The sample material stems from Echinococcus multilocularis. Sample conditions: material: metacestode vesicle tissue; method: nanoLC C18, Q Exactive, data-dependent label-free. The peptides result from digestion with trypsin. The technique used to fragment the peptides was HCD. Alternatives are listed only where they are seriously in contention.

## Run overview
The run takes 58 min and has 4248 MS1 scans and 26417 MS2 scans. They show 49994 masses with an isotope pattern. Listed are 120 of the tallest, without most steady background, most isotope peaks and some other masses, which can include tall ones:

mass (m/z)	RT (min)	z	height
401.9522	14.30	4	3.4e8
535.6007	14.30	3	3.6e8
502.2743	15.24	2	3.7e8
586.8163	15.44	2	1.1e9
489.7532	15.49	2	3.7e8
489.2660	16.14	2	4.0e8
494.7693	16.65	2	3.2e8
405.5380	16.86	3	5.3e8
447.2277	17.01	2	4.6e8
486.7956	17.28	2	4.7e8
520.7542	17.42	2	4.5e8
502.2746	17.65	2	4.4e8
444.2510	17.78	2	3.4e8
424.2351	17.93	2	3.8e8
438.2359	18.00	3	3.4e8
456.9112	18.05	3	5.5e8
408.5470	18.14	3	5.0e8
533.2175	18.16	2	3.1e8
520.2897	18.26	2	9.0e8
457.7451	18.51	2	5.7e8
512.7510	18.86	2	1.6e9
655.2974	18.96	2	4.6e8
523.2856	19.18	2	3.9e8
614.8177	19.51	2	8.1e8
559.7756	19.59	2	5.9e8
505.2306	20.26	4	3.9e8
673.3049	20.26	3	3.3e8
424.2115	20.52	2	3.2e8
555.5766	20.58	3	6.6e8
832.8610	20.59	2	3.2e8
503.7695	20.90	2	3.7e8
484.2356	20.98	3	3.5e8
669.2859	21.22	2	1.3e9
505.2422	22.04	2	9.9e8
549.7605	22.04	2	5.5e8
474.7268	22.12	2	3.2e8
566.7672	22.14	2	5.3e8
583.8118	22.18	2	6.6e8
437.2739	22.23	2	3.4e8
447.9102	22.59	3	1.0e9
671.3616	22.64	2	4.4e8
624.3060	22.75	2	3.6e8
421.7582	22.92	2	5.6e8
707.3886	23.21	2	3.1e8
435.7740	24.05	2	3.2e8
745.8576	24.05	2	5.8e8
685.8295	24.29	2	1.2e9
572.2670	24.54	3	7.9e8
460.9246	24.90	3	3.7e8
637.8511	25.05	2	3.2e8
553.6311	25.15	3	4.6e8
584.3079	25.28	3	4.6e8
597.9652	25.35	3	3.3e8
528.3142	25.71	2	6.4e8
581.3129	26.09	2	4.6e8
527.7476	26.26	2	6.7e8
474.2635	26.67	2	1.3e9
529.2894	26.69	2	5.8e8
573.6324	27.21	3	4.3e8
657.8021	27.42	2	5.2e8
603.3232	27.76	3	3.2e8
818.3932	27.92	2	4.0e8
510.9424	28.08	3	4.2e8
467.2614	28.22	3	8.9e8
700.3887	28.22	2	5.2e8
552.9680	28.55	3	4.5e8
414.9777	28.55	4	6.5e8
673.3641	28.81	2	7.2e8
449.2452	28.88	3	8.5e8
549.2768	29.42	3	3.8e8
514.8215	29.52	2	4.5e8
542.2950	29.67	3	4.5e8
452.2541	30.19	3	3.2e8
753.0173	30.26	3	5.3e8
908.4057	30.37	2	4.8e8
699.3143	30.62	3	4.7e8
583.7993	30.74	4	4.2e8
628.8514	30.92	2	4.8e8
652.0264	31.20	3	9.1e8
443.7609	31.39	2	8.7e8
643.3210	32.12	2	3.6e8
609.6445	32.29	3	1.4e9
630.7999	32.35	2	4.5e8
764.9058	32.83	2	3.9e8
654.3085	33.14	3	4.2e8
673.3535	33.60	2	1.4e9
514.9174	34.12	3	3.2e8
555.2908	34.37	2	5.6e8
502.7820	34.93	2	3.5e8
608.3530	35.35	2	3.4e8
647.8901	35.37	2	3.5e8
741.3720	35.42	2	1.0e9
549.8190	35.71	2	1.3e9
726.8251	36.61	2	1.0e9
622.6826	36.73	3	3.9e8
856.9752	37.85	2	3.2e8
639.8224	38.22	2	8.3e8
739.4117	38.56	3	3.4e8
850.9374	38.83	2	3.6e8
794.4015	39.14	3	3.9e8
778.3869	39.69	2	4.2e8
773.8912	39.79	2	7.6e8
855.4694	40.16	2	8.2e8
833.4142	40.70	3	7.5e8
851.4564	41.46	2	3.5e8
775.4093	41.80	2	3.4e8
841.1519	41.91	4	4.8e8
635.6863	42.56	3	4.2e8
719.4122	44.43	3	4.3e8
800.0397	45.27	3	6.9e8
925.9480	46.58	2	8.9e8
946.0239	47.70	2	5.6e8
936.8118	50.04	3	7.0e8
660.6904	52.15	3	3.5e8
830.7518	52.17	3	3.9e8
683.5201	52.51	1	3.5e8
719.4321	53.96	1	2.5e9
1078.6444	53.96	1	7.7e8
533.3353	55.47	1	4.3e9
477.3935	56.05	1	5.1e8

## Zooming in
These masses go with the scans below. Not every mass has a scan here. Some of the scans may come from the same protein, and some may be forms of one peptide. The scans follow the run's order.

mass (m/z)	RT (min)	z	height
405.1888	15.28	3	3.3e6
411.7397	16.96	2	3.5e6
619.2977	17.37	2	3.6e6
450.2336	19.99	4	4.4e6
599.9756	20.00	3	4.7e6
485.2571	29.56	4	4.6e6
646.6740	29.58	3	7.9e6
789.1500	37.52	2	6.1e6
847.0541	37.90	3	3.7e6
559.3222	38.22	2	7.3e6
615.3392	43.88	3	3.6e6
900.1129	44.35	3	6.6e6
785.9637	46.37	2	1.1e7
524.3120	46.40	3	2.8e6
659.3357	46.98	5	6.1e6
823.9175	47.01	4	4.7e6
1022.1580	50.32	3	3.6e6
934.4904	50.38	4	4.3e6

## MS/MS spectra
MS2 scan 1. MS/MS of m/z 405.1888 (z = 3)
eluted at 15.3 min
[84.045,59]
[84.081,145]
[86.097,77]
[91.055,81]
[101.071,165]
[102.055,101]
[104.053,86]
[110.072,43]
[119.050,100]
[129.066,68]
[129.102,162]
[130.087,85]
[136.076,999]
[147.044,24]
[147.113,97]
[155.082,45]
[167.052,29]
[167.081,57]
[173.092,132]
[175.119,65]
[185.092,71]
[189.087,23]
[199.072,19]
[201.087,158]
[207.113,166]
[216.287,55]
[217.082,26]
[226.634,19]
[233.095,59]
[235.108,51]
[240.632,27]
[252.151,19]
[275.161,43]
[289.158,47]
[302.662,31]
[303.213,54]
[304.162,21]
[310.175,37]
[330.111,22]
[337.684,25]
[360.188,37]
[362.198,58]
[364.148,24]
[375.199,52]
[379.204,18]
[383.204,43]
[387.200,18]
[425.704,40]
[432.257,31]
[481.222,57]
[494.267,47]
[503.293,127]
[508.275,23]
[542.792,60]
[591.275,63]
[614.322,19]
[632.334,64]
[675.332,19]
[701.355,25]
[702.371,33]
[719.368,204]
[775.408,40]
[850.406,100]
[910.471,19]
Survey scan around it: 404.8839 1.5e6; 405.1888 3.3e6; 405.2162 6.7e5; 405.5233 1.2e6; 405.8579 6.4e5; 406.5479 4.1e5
Assigned peaks: Imm-Y at 136.076; y6+ at 719.368; a2+ at 207.113; y1-H2O+ at 129.102; internal-AE at 201.087; Imm-K-NH3 at 84.081; internal-AE-CO at 173.092; y4+ at 503.293; Imm-E at 102.055; y7+ at 850.406; y1+ at 147.113; Imm-M at 104.053; y1-NH3+ at 130.087; y5+ at 632.334; Imm-E-H2O at 84.045; y8-H2O++ at 481.222; y2+ at 303.213; b2+ at 235.108; y7++ at 425.704; y6++ at 360.188; y3+ at 432.257; internal-SE at 217.082; y6-H2O+ at 701.355; b3+ at 364.148; internal-SE-CO at 189.087; y5-H2O+ at 614.322; internal-SE-H2O at 199.072; y4++ at 252.151
Assignment: YAEMSEAERK, almost certain, 99%
Protein: Obg-like ATPase 1 (A0A068Y7Q6)

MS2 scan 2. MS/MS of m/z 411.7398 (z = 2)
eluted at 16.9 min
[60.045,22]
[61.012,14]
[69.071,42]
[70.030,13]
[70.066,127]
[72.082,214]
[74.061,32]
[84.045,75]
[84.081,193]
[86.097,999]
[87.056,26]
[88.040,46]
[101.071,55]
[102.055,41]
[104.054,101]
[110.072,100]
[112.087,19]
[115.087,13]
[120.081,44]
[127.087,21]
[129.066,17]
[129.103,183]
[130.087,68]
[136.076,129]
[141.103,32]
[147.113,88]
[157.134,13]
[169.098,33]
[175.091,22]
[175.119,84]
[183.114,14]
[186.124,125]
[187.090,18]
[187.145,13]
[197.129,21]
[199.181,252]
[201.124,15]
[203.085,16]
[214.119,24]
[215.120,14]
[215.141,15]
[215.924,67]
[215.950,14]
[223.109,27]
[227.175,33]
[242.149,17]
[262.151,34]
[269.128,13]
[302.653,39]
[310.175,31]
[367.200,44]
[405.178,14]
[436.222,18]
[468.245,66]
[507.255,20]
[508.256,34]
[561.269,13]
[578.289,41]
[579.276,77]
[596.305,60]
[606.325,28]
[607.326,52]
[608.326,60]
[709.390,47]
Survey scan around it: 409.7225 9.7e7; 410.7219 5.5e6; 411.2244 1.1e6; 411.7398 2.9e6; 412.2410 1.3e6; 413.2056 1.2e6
Assigned peaks: Imm-L/I at 86.097; a2+ at 199.181; Imm-K-NH3 at 84.081; y1-H2O+ at 129.103; Imm-Y at 136.076; y1+ at 147.113; y5-NH3+ at 579.276; Imm-Q-NH3 at 84.045; y1-NH3+ at 130.087; y4+ at 468.245; y5+ at 596.305; Imm-Q at 101.071; y6+ at 709.390; y3+ at 367.200; y5-H2O+ at 578.289; b2+ at 227.175; Imm-T at 74.061; y2+ at 310.175; internal-IQ at 242.149
Assignment: IIQTGYK, almost certain, 99%
Protein: Obg-like ATPase 1 (A0A068Y7Q6)

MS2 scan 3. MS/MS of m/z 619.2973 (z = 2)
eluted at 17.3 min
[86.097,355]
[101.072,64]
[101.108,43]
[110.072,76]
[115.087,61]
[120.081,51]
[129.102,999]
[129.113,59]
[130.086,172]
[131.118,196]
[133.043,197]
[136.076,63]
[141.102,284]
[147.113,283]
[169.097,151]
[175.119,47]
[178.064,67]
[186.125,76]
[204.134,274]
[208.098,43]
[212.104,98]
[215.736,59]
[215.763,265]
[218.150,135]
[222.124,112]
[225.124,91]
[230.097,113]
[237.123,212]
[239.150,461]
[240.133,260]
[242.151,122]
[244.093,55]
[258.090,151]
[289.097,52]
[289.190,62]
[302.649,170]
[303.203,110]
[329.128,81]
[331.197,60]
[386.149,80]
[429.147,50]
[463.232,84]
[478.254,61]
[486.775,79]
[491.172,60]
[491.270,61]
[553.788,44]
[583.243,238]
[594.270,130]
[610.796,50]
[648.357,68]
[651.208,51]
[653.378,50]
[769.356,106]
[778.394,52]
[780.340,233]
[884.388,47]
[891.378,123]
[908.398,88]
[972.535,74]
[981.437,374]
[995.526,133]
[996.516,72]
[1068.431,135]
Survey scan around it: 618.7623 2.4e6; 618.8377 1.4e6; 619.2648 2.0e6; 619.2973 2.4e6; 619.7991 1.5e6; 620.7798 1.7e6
Assigned peaks: y1-H2O+ at 129.102; b2-H2O+ at 239.150; y8+ at 981.437; Imm-L/I at 86.097; y1+ at 147.113; b2-NH3+ at 240.133; Imm-C(cam) at 133.043; y1-NH3+ at 130.086; y2+ at 218.150; y6+ at 769.356; a1+ at 101.072; Imm-Y at 136.076; y4+ at 491.270; internal-PDYDC(cam) at 651.208; prec-NH3++ at 610.796; y7+ at 884.388; Imm-K at 101.108
Assignment: QKPDYDC(cam)IAK, almost certain, 99%
Protein: Obg-like ATPase 1 (A0A068Y7Q6)
Apparently also in the isolation window: APC(cam)QGEMC(cam)VGK, charge 2, m/z 618.76; its peaks: b2+ at 169.097; y2+ at 204.134; y3+ at 303.203; b3+ at 329.128; y4+ at 463.232; y7+ at 780.340; y8+ at 908.398; y9+ at 1068.431

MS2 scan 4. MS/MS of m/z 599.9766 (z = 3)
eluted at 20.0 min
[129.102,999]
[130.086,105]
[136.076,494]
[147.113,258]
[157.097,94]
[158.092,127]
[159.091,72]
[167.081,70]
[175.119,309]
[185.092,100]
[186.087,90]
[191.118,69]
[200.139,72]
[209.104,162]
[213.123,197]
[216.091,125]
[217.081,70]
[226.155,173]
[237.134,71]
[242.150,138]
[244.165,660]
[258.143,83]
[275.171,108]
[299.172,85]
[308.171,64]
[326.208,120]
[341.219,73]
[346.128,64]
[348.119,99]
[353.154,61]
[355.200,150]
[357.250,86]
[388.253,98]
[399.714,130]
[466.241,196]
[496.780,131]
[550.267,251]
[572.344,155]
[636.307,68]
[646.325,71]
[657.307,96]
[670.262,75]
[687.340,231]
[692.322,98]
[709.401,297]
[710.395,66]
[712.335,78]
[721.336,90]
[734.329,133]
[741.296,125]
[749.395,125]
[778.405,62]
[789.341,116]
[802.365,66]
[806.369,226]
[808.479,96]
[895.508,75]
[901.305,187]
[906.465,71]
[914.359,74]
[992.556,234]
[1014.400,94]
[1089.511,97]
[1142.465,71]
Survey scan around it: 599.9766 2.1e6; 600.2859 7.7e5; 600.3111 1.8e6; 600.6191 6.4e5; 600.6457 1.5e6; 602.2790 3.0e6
Assigned peaks: y1-H2O+ at 129.102; y2+ at 244.165; y6+ at 709.401; y1+ at 147.113; y9+ at 992.556; b7+ at 806.369; internal-HSQL at 466.241; y2-H2O+ at 226.155; y5+ at 572.344; y6++ at 355.200; y9++ at 496.780; b7-NH3+ at 789.341; y1-NH3+ at 130.086; b6+ at 692.322; b10+ at 1089.511; y7+ at 808.479; b12++ at 657.307; b13++ at 721.336; y3+ at 357.250; b13-H2O++ at 712.335; y8+ at 895.508; b2+ at 200.139; internal-PSVHSQ at 636.307; internal-HSQ at 353.154
Assignment: KAFSEENPSVHSQLPK, almost certain, 99%
Protein: Obg-like ATPase 1 (A0A068Y7Q6)

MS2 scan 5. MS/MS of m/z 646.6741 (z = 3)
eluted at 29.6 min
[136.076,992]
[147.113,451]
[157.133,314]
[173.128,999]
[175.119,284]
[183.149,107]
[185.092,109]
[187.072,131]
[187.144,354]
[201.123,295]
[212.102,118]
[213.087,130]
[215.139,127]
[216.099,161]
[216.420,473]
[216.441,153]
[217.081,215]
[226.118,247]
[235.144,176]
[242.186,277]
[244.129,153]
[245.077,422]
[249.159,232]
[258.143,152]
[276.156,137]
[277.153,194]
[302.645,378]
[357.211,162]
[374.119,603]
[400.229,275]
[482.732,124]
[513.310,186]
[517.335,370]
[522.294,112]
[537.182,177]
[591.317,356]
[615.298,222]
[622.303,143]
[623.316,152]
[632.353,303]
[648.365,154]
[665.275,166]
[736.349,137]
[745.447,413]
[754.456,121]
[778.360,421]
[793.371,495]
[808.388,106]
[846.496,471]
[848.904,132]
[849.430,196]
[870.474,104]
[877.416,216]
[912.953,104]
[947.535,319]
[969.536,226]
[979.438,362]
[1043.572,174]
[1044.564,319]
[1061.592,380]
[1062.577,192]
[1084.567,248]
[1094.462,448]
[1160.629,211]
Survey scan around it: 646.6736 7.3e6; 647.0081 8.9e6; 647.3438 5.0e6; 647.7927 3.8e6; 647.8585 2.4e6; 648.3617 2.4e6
Assigned peaks: Imm-Y at 136.076; internal-DEE at 374.119; y7+ at 846.496; y1+ at 147.113; b6+ at 778.360; y6+ at 745.447; y9+ at 1061.592; y4+ at 517.335; y8+ at 947.535; y9-NH3+ at 1044.564; y5+ at 632.353; b2+ at 242.186; b5+ at 615.298; b7+ at 877.416; y10+ at 1160.629; a7+ at 849.430; internal-DEEY at 537.182; y9-H2O+ at 1043.572; b3+ at 357.211; y2-H2O+ at 258.143; y2+ at 276.156; y14++ at 848.904; y9-H2O++ at 522.294; y15++ at 912.953
Assignment: LKDEEYVNTTLDKLEK, almost certain, 99%
Protein: Obg-like ATPase 1 (A0A068Y7Q6)

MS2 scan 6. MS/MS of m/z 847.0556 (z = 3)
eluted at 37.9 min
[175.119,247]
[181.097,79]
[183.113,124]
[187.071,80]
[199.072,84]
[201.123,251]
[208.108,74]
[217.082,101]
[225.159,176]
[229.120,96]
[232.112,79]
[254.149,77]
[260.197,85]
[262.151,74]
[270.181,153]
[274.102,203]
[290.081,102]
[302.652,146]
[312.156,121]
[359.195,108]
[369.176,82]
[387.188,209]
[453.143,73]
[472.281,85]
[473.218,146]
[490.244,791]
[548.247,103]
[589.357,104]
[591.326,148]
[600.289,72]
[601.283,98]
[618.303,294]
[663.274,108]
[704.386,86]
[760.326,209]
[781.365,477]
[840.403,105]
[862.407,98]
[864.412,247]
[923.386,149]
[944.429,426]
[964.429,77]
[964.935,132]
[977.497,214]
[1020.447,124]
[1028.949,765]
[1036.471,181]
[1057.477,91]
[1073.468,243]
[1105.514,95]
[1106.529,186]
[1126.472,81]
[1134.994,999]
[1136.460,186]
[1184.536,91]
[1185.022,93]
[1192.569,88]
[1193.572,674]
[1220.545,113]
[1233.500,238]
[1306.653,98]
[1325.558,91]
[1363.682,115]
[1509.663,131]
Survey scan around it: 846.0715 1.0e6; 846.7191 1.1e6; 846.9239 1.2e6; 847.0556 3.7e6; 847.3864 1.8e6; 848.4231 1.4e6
Assigned peaks: y17++ at 1134.994; y4+ at 490.244; y15++ at 1028.949; b10+ isotope at 1193.572; y6+ at 781.365; y7+ at 944.429; y5+ at 618.303; y1+ at 175.119; y8+ at 1073.468; y9+ at 1233.500; internal-PDERFD at 760.326; b3+ at 270.181; y4-NH3+ at 473.218; y14++ isotope at 964.935; y11+ at 1509.663; y15-NH3++ at 1020.447; internal-VPD at 312.156; internal-DERF at 548.247; internal-C(cam)E at 290.081; y5-NH3+ at 601.283; y18++ at 1184.536; b10+ at 1192.569; y17-NH3++ at 1126.472; y14++ at 964.429; y2+ at 262.151; internal-C(cam)EY at 453.143; y5-H2O+ at 600.289
Assignment: VAVPDERFDYLC(cam)EYYQPMSR via the M+1 peak, almost certain, 99%
Protein: Obg-like ATPase 1 (A0A068Y7Q6)

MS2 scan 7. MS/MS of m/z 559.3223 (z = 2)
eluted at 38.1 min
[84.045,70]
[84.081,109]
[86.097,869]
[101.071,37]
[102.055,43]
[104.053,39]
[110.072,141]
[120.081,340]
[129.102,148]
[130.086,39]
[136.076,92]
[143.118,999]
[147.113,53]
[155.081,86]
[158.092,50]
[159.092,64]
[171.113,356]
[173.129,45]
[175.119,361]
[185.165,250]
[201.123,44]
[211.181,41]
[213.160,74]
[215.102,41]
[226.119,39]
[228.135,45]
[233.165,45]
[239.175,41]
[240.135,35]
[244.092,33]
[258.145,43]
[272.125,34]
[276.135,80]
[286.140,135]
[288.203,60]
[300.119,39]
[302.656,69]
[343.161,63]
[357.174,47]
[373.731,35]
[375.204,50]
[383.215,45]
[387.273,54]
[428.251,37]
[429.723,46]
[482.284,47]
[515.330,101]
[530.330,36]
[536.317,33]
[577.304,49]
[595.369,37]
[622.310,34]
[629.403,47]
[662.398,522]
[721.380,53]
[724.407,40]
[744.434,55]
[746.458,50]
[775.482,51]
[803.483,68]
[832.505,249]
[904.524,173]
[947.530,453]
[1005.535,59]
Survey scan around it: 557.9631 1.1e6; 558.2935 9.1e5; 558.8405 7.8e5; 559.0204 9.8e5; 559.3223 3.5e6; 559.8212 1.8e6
Assigned peaks: a2+ at 143.118; Imm-L/I at 86.097; y5+ at 662.398; y8+ at 947.530; y1+ at 175.119; b2+ at 171.113; Imm-F at 120.081; y7+ at 832.505; b3+ at 286.140; y4+ at 515.330; internal-FQ at 276.135; Imm-Q-NH3 at 84.045; b4+ at 343.161; y2+ at 288.203; y3+ at 387.273; y6+ at 775.482; internal-FQV at 375.204; y1-NH3+ at 158.092; internal-QV at 228.135; a3+ at 258.145; internal-VD at 215.102; Imm-Q at 101.071; internal-VDG at 272.125
Assignment: AVDGIFQVLR, almost certain, 99%
Protein: Obg-like ATPase 1 (A0A068Y7Q6)
Apparently also in the isolation window: LVTGPLTFIR, charge 2, m/z 558.84; its peaks: b2+ at 213.160; y4+ at 536.317; y6+ at 746.458; y7+ at 803.483; y8+ at 904.524

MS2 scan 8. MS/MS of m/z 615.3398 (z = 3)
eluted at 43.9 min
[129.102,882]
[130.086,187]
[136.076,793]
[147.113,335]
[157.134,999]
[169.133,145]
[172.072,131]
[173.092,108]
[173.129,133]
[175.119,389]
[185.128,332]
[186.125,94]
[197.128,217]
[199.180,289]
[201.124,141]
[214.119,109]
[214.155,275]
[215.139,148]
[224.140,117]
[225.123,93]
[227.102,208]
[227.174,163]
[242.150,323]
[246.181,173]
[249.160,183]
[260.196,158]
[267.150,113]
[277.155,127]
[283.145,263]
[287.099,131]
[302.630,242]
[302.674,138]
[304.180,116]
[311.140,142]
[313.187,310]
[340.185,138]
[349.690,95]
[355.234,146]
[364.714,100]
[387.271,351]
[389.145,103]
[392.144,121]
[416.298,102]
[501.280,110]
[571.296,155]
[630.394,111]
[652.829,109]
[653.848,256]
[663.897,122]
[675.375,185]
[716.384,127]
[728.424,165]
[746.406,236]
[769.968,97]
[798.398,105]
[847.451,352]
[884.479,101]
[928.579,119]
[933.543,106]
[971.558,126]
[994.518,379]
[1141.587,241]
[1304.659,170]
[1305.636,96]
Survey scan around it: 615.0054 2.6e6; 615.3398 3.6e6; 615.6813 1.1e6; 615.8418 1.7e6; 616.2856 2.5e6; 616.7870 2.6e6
Assigned peaks: a2+ at 157.134; y1-H2O+ at 129.102; Imm-Y at 136.076; y9+ at 994.518; y8+ at 847.451; y1+ at 147.113; b2+ at 185.128; b3+ at 313.187; y10+ at 1141.587; y7+ at 746.406; y1-NH3+ at 130.086; y2+ at 246.181; y11+ at 1304.659; y10++ at 571.296; internal-LQL at 355.234; y11++ at 652.829
Assignment: ALQLIYFFTAGKDEVK via the M+1 peak, almost certain, 99%
Protein: Obg-like ATPase 1 (A0A068Y7Q6)

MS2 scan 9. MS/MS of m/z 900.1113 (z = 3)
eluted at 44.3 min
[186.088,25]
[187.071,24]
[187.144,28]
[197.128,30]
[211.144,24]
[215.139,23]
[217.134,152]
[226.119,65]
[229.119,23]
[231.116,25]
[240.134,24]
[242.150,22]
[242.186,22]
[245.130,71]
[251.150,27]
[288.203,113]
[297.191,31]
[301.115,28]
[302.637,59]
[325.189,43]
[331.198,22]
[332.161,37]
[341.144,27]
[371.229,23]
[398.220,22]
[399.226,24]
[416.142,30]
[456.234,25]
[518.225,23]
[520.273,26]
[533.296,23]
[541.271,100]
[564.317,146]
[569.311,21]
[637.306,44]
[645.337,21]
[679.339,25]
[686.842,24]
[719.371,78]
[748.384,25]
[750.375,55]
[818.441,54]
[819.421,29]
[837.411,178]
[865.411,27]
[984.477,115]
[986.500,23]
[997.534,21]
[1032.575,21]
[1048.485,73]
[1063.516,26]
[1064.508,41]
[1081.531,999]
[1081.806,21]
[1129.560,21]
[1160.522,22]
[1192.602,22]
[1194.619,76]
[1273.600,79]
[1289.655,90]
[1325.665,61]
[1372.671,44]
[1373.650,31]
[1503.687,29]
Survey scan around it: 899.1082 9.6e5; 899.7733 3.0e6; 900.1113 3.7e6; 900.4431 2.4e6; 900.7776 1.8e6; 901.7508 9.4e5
Assigned peaks: y9+ at 1081.531; y7+ at 837.411; y4+ at 564.317; y8+ at 984.477; y2+ at 288.203; y9++ at 541.271; b12+ at 1273.600; y10+ at 1194.619; b9+ at 1048.485; internal-MI at 245.130; internal-PGA at 226.119; y11+ at 1325.665; y6+ at 750.375; b13+ at 1372.671; b12++ at 637.306; internal-PGAV at 325.189; y9-NH3+ at 1064.508; internal-PFS at 332.161; internal-DAND at 416.142; b7+ at 819.421; b14+ at 1503.687; internal-DAN at 301.115; internal-DPGA at 341.144; y9-H2O+ at 1063.516; internal-KEYV at 520.273; b6+ at 748.384; y5+ at 679.339; internal-AN at 186.088; internal-VM at 231.116; b13++ at 686.842; internal-IP at 211.144; internal-DA at 187.071; b3+ at 371.229; internal-PFSAD at 518.225; b2+ at 242.186; internal-PGAVMI at 569.311
Assignment: IKEYVDANDPGAVMIPFSADFELR via the M+1 peak, almost certain, 99%
Protein: Obg-like ATPase 1 (A0A068Y7Q6)

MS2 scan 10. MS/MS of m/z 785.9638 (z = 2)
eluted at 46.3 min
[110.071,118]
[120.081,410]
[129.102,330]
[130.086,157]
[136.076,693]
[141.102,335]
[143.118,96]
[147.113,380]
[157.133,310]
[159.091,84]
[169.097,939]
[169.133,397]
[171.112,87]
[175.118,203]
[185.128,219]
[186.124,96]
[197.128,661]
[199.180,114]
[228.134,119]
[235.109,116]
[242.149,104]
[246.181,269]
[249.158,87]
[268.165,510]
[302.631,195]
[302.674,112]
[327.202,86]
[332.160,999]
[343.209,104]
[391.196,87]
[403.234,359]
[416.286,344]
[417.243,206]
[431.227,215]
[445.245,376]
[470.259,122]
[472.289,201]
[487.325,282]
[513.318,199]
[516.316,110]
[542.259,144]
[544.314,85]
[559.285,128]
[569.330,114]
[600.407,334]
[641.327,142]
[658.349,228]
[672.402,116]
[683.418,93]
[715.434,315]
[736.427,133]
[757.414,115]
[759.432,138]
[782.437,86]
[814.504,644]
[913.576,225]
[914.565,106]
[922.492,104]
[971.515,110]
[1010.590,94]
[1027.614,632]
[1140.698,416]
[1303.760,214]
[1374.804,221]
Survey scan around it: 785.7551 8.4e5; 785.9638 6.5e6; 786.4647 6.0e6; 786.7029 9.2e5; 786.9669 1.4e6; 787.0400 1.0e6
Assigned peaks: internal-PAY at 332.160; internal-PA at 169.097; Imm-Y at 136.076; b2+ at 197.128; y8+ at 814.504; y10+ at 1027.614; b3+ at 268.165; y11+ at 1140.698; a2+ at 169.133; y1+ at 147.113; internal-PAYL at 445.245; a4+ at 403.234; y4+ at 416.286; internal-PA-CO at 141.102; y6+ at 600.407; y1-H2O+ at 129.102; y7+ at 715.434; internal-IA-CO at 157.133; y5+ at 487.325; y2+ at 246.181; b6+ at 658.349; y9+ at 913.576; y13+ at 1374.804; internal-IA at 185.128; b4+ at 431.227; y12+ at 1303.760; y1-NH3+ at 130.086; b6-NH3+ at 641.327; y14++ at 736.427; internal-PAYLN at 559.285; internal-LN at 228.134; internal-AY at 235.109; a5+ at 516.316; b9+ at 971.515; internal-IAG at 242.149; internal-GL-CO at 143.118; y10-NH3+ at 1010.590; internal-YLN at 391.196; internal-GL at 171.112; internal-LNV at 327.202; b5+ at 544.314
Assignment: VPAYLNVVDIAGLVK, almost certain, 99%
Protein: Obg-like ATPase 1 (A0A068Y7Q6)

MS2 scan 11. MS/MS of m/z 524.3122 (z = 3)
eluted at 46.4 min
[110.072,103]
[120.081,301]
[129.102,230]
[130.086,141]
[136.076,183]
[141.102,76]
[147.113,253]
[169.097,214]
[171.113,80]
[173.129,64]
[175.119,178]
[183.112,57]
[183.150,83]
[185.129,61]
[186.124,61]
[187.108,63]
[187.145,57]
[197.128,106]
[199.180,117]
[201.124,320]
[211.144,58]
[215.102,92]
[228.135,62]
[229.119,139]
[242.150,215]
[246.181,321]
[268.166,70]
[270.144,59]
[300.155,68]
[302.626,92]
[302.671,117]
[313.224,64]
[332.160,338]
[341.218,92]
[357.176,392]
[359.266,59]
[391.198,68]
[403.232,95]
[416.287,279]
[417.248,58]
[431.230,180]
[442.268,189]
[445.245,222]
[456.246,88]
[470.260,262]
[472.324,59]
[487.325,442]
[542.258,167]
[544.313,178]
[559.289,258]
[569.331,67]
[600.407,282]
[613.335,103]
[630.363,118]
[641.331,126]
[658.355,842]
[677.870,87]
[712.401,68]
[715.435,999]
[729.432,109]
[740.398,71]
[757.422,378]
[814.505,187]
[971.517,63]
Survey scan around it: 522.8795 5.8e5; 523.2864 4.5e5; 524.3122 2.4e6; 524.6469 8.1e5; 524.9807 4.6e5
The same neutral mass as scan 10, in a different charge state and at about the same time. Shared peaks include scan 10's b9+, y1+, y2+, y4+, y5+, y6+, y7+ and y8+.
Assigned peaks: y7+ at 715.435; b6+ at 658.355; y5+ at 487.325; internal-DIAG at 357.176; b7+ at 757.422; internal-PAY at 332.160; y2+ at 246.181; internal-DI-CO at 201.124; y6+ at 600.407; y4+ at 416.287; internal-PAYLN at 559.289; y1+ at 147.113; y1-H2O+ at 129.102; internal-PAYL at 445.245; internal-IAG at 242.150; internal-PA at 169.097; y8+ at 814.505; Imm-Y at 136.076; b4+ at 431.230; b5+ at 544.313; y1-NH3+ at 130.086; internal-DI at 229.119; b6-NH3+ at 641.331; a6+ at 630.363; a7+ at 729.432; b2+ at 197.128; a4+ at 403.232; internal-VD at 215.102; internal-AGLV at 341.218; internal-GL at 171.113; internal-PA-CO at 141.102; b7-NH3+ at 740.398; b3+ at 268.166; internal-YLN at 391.198; internal-DIA at 300.155; internal-VD-CO at 187.108; b9+ at 971.517; internal-LN at 228.135; internal-IA at 185.129; y3+ at 359.266
Assignment: VPAYLNVVDIAGLVK, almost certain, 99%
Protein: Obg-like ATPase 1 (A0A068Y7Q6)

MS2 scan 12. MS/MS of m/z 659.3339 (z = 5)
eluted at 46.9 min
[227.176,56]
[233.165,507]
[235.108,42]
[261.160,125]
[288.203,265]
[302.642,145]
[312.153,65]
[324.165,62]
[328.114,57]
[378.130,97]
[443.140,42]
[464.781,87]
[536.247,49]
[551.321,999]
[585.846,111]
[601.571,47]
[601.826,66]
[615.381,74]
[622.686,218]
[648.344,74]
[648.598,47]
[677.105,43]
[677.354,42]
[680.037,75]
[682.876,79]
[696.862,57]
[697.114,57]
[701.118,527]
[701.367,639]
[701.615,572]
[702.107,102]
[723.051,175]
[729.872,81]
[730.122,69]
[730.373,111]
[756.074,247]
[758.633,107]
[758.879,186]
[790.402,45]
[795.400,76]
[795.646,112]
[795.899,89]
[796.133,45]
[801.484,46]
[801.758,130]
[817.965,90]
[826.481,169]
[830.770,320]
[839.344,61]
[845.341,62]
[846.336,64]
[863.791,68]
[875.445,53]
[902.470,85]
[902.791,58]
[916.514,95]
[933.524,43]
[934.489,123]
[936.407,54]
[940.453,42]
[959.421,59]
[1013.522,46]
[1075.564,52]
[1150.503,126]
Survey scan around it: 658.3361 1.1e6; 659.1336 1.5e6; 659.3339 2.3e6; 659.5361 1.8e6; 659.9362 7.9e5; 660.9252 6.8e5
Assigned peaks: y13+++ at 551.321; a2+ at 233.165; y21+++ at 830.770; y2+ at 288.203; y19+++ at 756.074; y15+++ at 622.686; y18+++ at 723.051; y13++ at 826.481; y20+++ at 801.758; b2+ at 261.160; y24+++ at 934.489; y9++ at 585.846; internal-FDD at 378.130; y13-NH3++ at 817.965; y7++ at 464.781; y17+++ at 680.037; y22+++ at 863.791; internal-PDV at 312.153; internal-VSH at 324.165; internal-DDP at 328.114; internal-II at 227.176; y18-NH3++ at 1075.564; internal-PDVSH at 536.247; y15++ at 933.524; internal-DDPD at 443.140
Assignment: IFDDPDVSHVEGDVDPIRDLEIIREELR via the M+1 peak, highly likely, 90%
Protein: Obg-like ATPase 1 (A0A068Y7Q6)

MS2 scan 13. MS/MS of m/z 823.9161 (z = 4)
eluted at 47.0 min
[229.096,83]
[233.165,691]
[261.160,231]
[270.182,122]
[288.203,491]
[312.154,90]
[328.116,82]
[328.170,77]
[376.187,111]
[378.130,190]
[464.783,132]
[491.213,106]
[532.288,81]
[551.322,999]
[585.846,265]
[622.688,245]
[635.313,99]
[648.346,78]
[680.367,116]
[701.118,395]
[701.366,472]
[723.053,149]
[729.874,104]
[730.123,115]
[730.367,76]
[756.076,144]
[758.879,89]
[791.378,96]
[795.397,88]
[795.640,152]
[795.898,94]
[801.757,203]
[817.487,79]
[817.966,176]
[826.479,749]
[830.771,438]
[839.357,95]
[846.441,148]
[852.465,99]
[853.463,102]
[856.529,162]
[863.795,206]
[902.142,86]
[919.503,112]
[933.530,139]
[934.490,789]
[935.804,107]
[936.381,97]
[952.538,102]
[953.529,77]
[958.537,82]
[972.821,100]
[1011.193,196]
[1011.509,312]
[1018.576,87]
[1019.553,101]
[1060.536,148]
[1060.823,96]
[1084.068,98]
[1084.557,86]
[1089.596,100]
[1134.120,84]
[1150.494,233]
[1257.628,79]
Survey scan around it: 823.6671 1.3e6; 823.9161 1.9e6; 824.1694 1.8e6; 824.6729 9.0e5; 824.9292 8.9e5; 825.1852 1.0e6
Assigned peaks: y13+++ at 551.322; y24+++ at 934.490; y13++ at 826.479; a2+ at 233.165; y2+ at 288.203; y21+++ at 830.771; y9++ at 585.846; y15+++ at 622.688; b2+ at 261.160; y22+++ at 863.795; y20+++ at 801.757; internal-FDD at 378.130; y13-NH3++ at 817.966; y18+++ at 723.053; y19+++ at 756.076; y15++ at 933.530; y7++ at 464.783; y25++++ isotope at 730.123; b3+ at 376.187; b4+ at 491.213; y25++++ at 729.874; y17++ at 1019.553; y25+++ at 972.821; internal-PDVSHV at 635.313; y18++ at 1084.068; internal-PDV at 312.154; y27++++ at 795.397; y23+++ at 902.142; internal-DDP at 328.116
Assignment: IFDDPDVSHVEGDVDPIRDLEIIREELR via the M+1 peak, almost certain, 99%
Protein: Obg-like ATPase 1 (A0A068Y7Q6)

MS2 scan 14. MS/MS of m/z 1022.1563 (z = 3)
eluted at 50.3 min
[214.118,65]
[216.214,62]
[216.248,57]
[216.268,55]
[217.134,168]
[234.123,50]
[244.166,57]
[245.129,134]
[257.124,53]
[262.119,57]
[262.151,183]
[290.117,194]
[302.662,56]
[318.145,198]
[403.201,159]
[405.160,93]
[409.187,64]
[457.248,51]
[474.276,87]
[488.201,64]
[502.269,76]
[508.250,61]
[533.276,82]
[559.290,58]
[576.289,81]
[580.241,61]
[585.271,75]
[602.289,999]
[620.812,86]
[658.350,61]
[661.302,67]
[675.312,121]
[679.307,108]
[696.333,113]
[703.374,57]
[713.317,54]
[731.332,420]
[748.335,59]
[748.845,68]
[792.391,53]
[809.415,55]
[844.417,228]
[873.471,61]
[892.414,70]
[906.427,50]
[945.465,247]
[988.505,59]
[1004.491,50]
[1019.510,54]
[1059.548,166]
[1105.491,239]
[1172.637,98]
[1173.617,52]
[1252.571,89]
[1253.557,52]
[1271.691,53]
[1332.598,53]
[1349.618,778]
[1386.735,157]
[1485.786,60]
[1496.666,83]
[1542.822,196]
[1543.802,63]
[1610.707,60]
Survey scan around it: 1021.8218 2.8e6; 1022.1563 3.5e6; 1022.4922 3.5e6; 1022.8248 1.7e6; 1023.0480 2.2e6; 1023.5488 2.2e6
Assigned peaks: y5+ at 602.289; y11+ at 1349.618; y6+ at 731.332; y8+ at 945.465; y9+ at 1105.491; y7+ at 844.417; b3-H2O+ at 318.145; y2+ at 262.151; y2-NH3+ at 245.129; y11++ at 675.312; b6+ at 696.333; b6-NH3+ at 679.307; internal-PFC(cam) at 405.160; y10+ at 1252.571; y12+ at 1496.666; y12++ at 748.845; internal-NV at 214.118; internal-FFN at 409.187; b5-NH3+ at 580.241; y13+ at 1610.707; internal-PFC(cam)TIE at 748.335; internal-FN at 262.119; b7+ at 809.415; y6-H2O+ at 713.317; y11-NH3+ at 1332.598; b7-NH3+ at 792.391; internal-AAN at 257.124; internal-FN-CO at 234.123
Assignment: STFFNVLTTSAAAAANFPFC(cam)TIEPNESR via the M+1 peak, highly likely, 90%
Protein: Obg-like ATPase 1 (A0A068Y7Q6)

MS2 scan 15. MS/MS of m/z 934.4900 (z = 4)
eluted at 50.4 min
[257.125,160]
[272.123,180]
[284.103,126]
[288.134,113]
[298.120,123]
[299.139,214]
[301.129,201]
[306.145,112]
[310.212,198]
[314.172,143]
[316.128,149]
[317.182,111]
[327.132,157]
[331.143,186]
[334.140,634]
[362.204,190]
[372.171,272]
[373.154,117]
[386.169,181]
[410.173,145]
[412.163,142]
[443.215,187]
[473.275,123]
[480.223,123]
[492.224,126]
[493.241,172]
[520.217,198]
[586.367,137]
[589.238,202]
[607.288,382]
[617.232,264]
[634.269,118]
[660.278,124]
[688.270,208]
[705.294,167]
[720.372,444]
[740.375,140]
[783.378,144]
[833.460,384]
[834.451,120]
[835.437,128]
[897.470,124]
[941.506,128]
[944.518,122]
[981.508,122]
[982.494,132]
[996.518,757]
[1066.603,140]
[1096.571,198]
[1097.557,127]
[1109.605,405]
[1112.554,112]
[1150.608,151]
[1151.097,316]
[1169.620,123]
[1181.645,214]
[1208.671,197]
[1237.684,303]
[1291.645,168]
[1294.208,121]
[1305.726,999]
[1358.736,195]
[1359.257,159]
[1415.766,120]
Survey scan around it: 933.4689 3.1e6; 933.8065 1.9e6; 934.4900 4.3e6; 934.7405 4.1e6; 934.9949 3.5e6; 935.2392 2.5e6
Assigned peaks: y11+ at 1305.726; y8+ at 996.518; b3+ at 334.140; y6+ at 720.372; y9+ at 1109.605; y7+ at 833.460; y5+ at 607.288; y21++ at 1237.684; b5-NH3+ at 617.232; b6-NH3+ at 688.270; internal-WN at 301.129; b4+ at 520.217; internal-PVI at 310.212; y10+ at 1208.671; y23++ at 1358.736; y3+ at 362.204; internal-AEIE at 443.215; internal-NAAE at 386.169; internal-AAE at 272.123; y4+ at 493.241; b6+ at 705.294; internal-NAA at 257.125; b3-H2O+ at 316.128; internal-AEI at 314.172; y18++ at 1066.603; a4+ at 492.224; y31++++ at 897.470; internal-LNDH at 480.223; internal-PVIY at 473.275; y22++ at 1294.208; b5+ at 634.269; internal-GEW at 373.154; a3+ at 306.145; internal-TSK at 317.182
Assignment: FGEWNAAEIEILNDHLFITSKPVIYLINMSQK via the M+1 peak, almost certain, 98%
Protein: Obg-like ATPase 1 (A0A068Y7Q6)

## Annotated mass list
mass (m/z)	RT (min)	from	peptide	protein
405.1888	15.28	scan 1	YAEMSEAERK	Obg-like ATPase 1 (A0A068Y7Q6)
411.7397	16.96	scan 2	IIQTGYK	Obg-like ATPase 1 (A0A068Y7Q6)
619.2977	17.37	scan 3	QKPDYDC(cam)IAK	Obg-like ATPase 1 (A0A068Y7Q6)
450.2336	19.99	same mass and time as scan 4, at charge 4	KAFSEENPSVHSQLPK	Obg-like ATPase 1 (A0A068Y7Q6)
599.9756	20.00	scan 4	KAFSEENPSVHSQLPK	Obg-like ATPase 1 (A0A068Y7Q6)
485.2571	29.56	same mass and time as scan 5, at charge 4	LKDEEYVNTTLDKLEK	Obg-like ATPase 1 (A0A068Y7Q6)
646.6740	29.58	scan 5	LKDEEYVNTTLDKLEK	Obg-like ATPase 1 (A0A068Y7Q6)
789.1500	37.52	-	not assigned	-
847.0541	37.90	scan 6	VAVPDERFDYLC(cam)EYYQPMSR via the M+1 peak	Obg-like ATPase 1 (A0A068Y7Q6)
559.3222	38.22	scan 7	AVDGIFQVLR	Obg-like ATPase 1 (A0A068Y7Q6)
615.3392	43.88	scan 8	ALQLIYFFTAGKDEVK via the M+1 peak	Obg-like ATPase 1 (A0A068Y7Q6)
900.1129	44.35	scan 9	IKEYVDANDPGAVMIPFSADFELR via the M+1 peak	Obg-like ATPase 1 (A0A068Y7Q6)
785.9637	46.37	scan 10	VPAYLNVVDIAGLVK	Obg-like ATPase 1 (A0A068Y7Q6)
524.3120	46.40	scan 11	VPAYLNVVDIAGLVK	Obg-like ATPase 1 (A0A068Y7Q6)
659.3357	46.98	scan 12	IFDDPDVSHVEGDVDPIRDLEIIREELR via the M+1 peak	Obg-like ATPase 1 (A0A068Y7Q6)
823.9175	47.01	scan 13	IFDDPDVSHVEGDVDPIRDLEIIREELR via the M+1 peak	Obg-like ATPase 1 (A0A068Y7Q6)
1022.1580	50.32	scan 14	STFFNVLTTSAAAAANFPFC(cam)TIEPNESR via the M+1 peak	Obg-like ATPase 1 (A0A068Y7Q6)
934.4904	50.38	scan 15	FGEWNAAEIEILNDHLFITSKPVIYLINMSQK via the M+1 peak	Obg-like ATPase 1 (A0A068Y7Q6)

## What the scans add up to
- Scans 1, 2, 3, 4, 5, 6, 7, 8, 9, 10, 11, 12, 13, 14 and 15: 13 peptides of Obg-like ATPase 1 (A0A068Y7Q6). These scans cover residues 54-116, 134-187, 197-206, 220-251 and 264-335 of its 414 residues.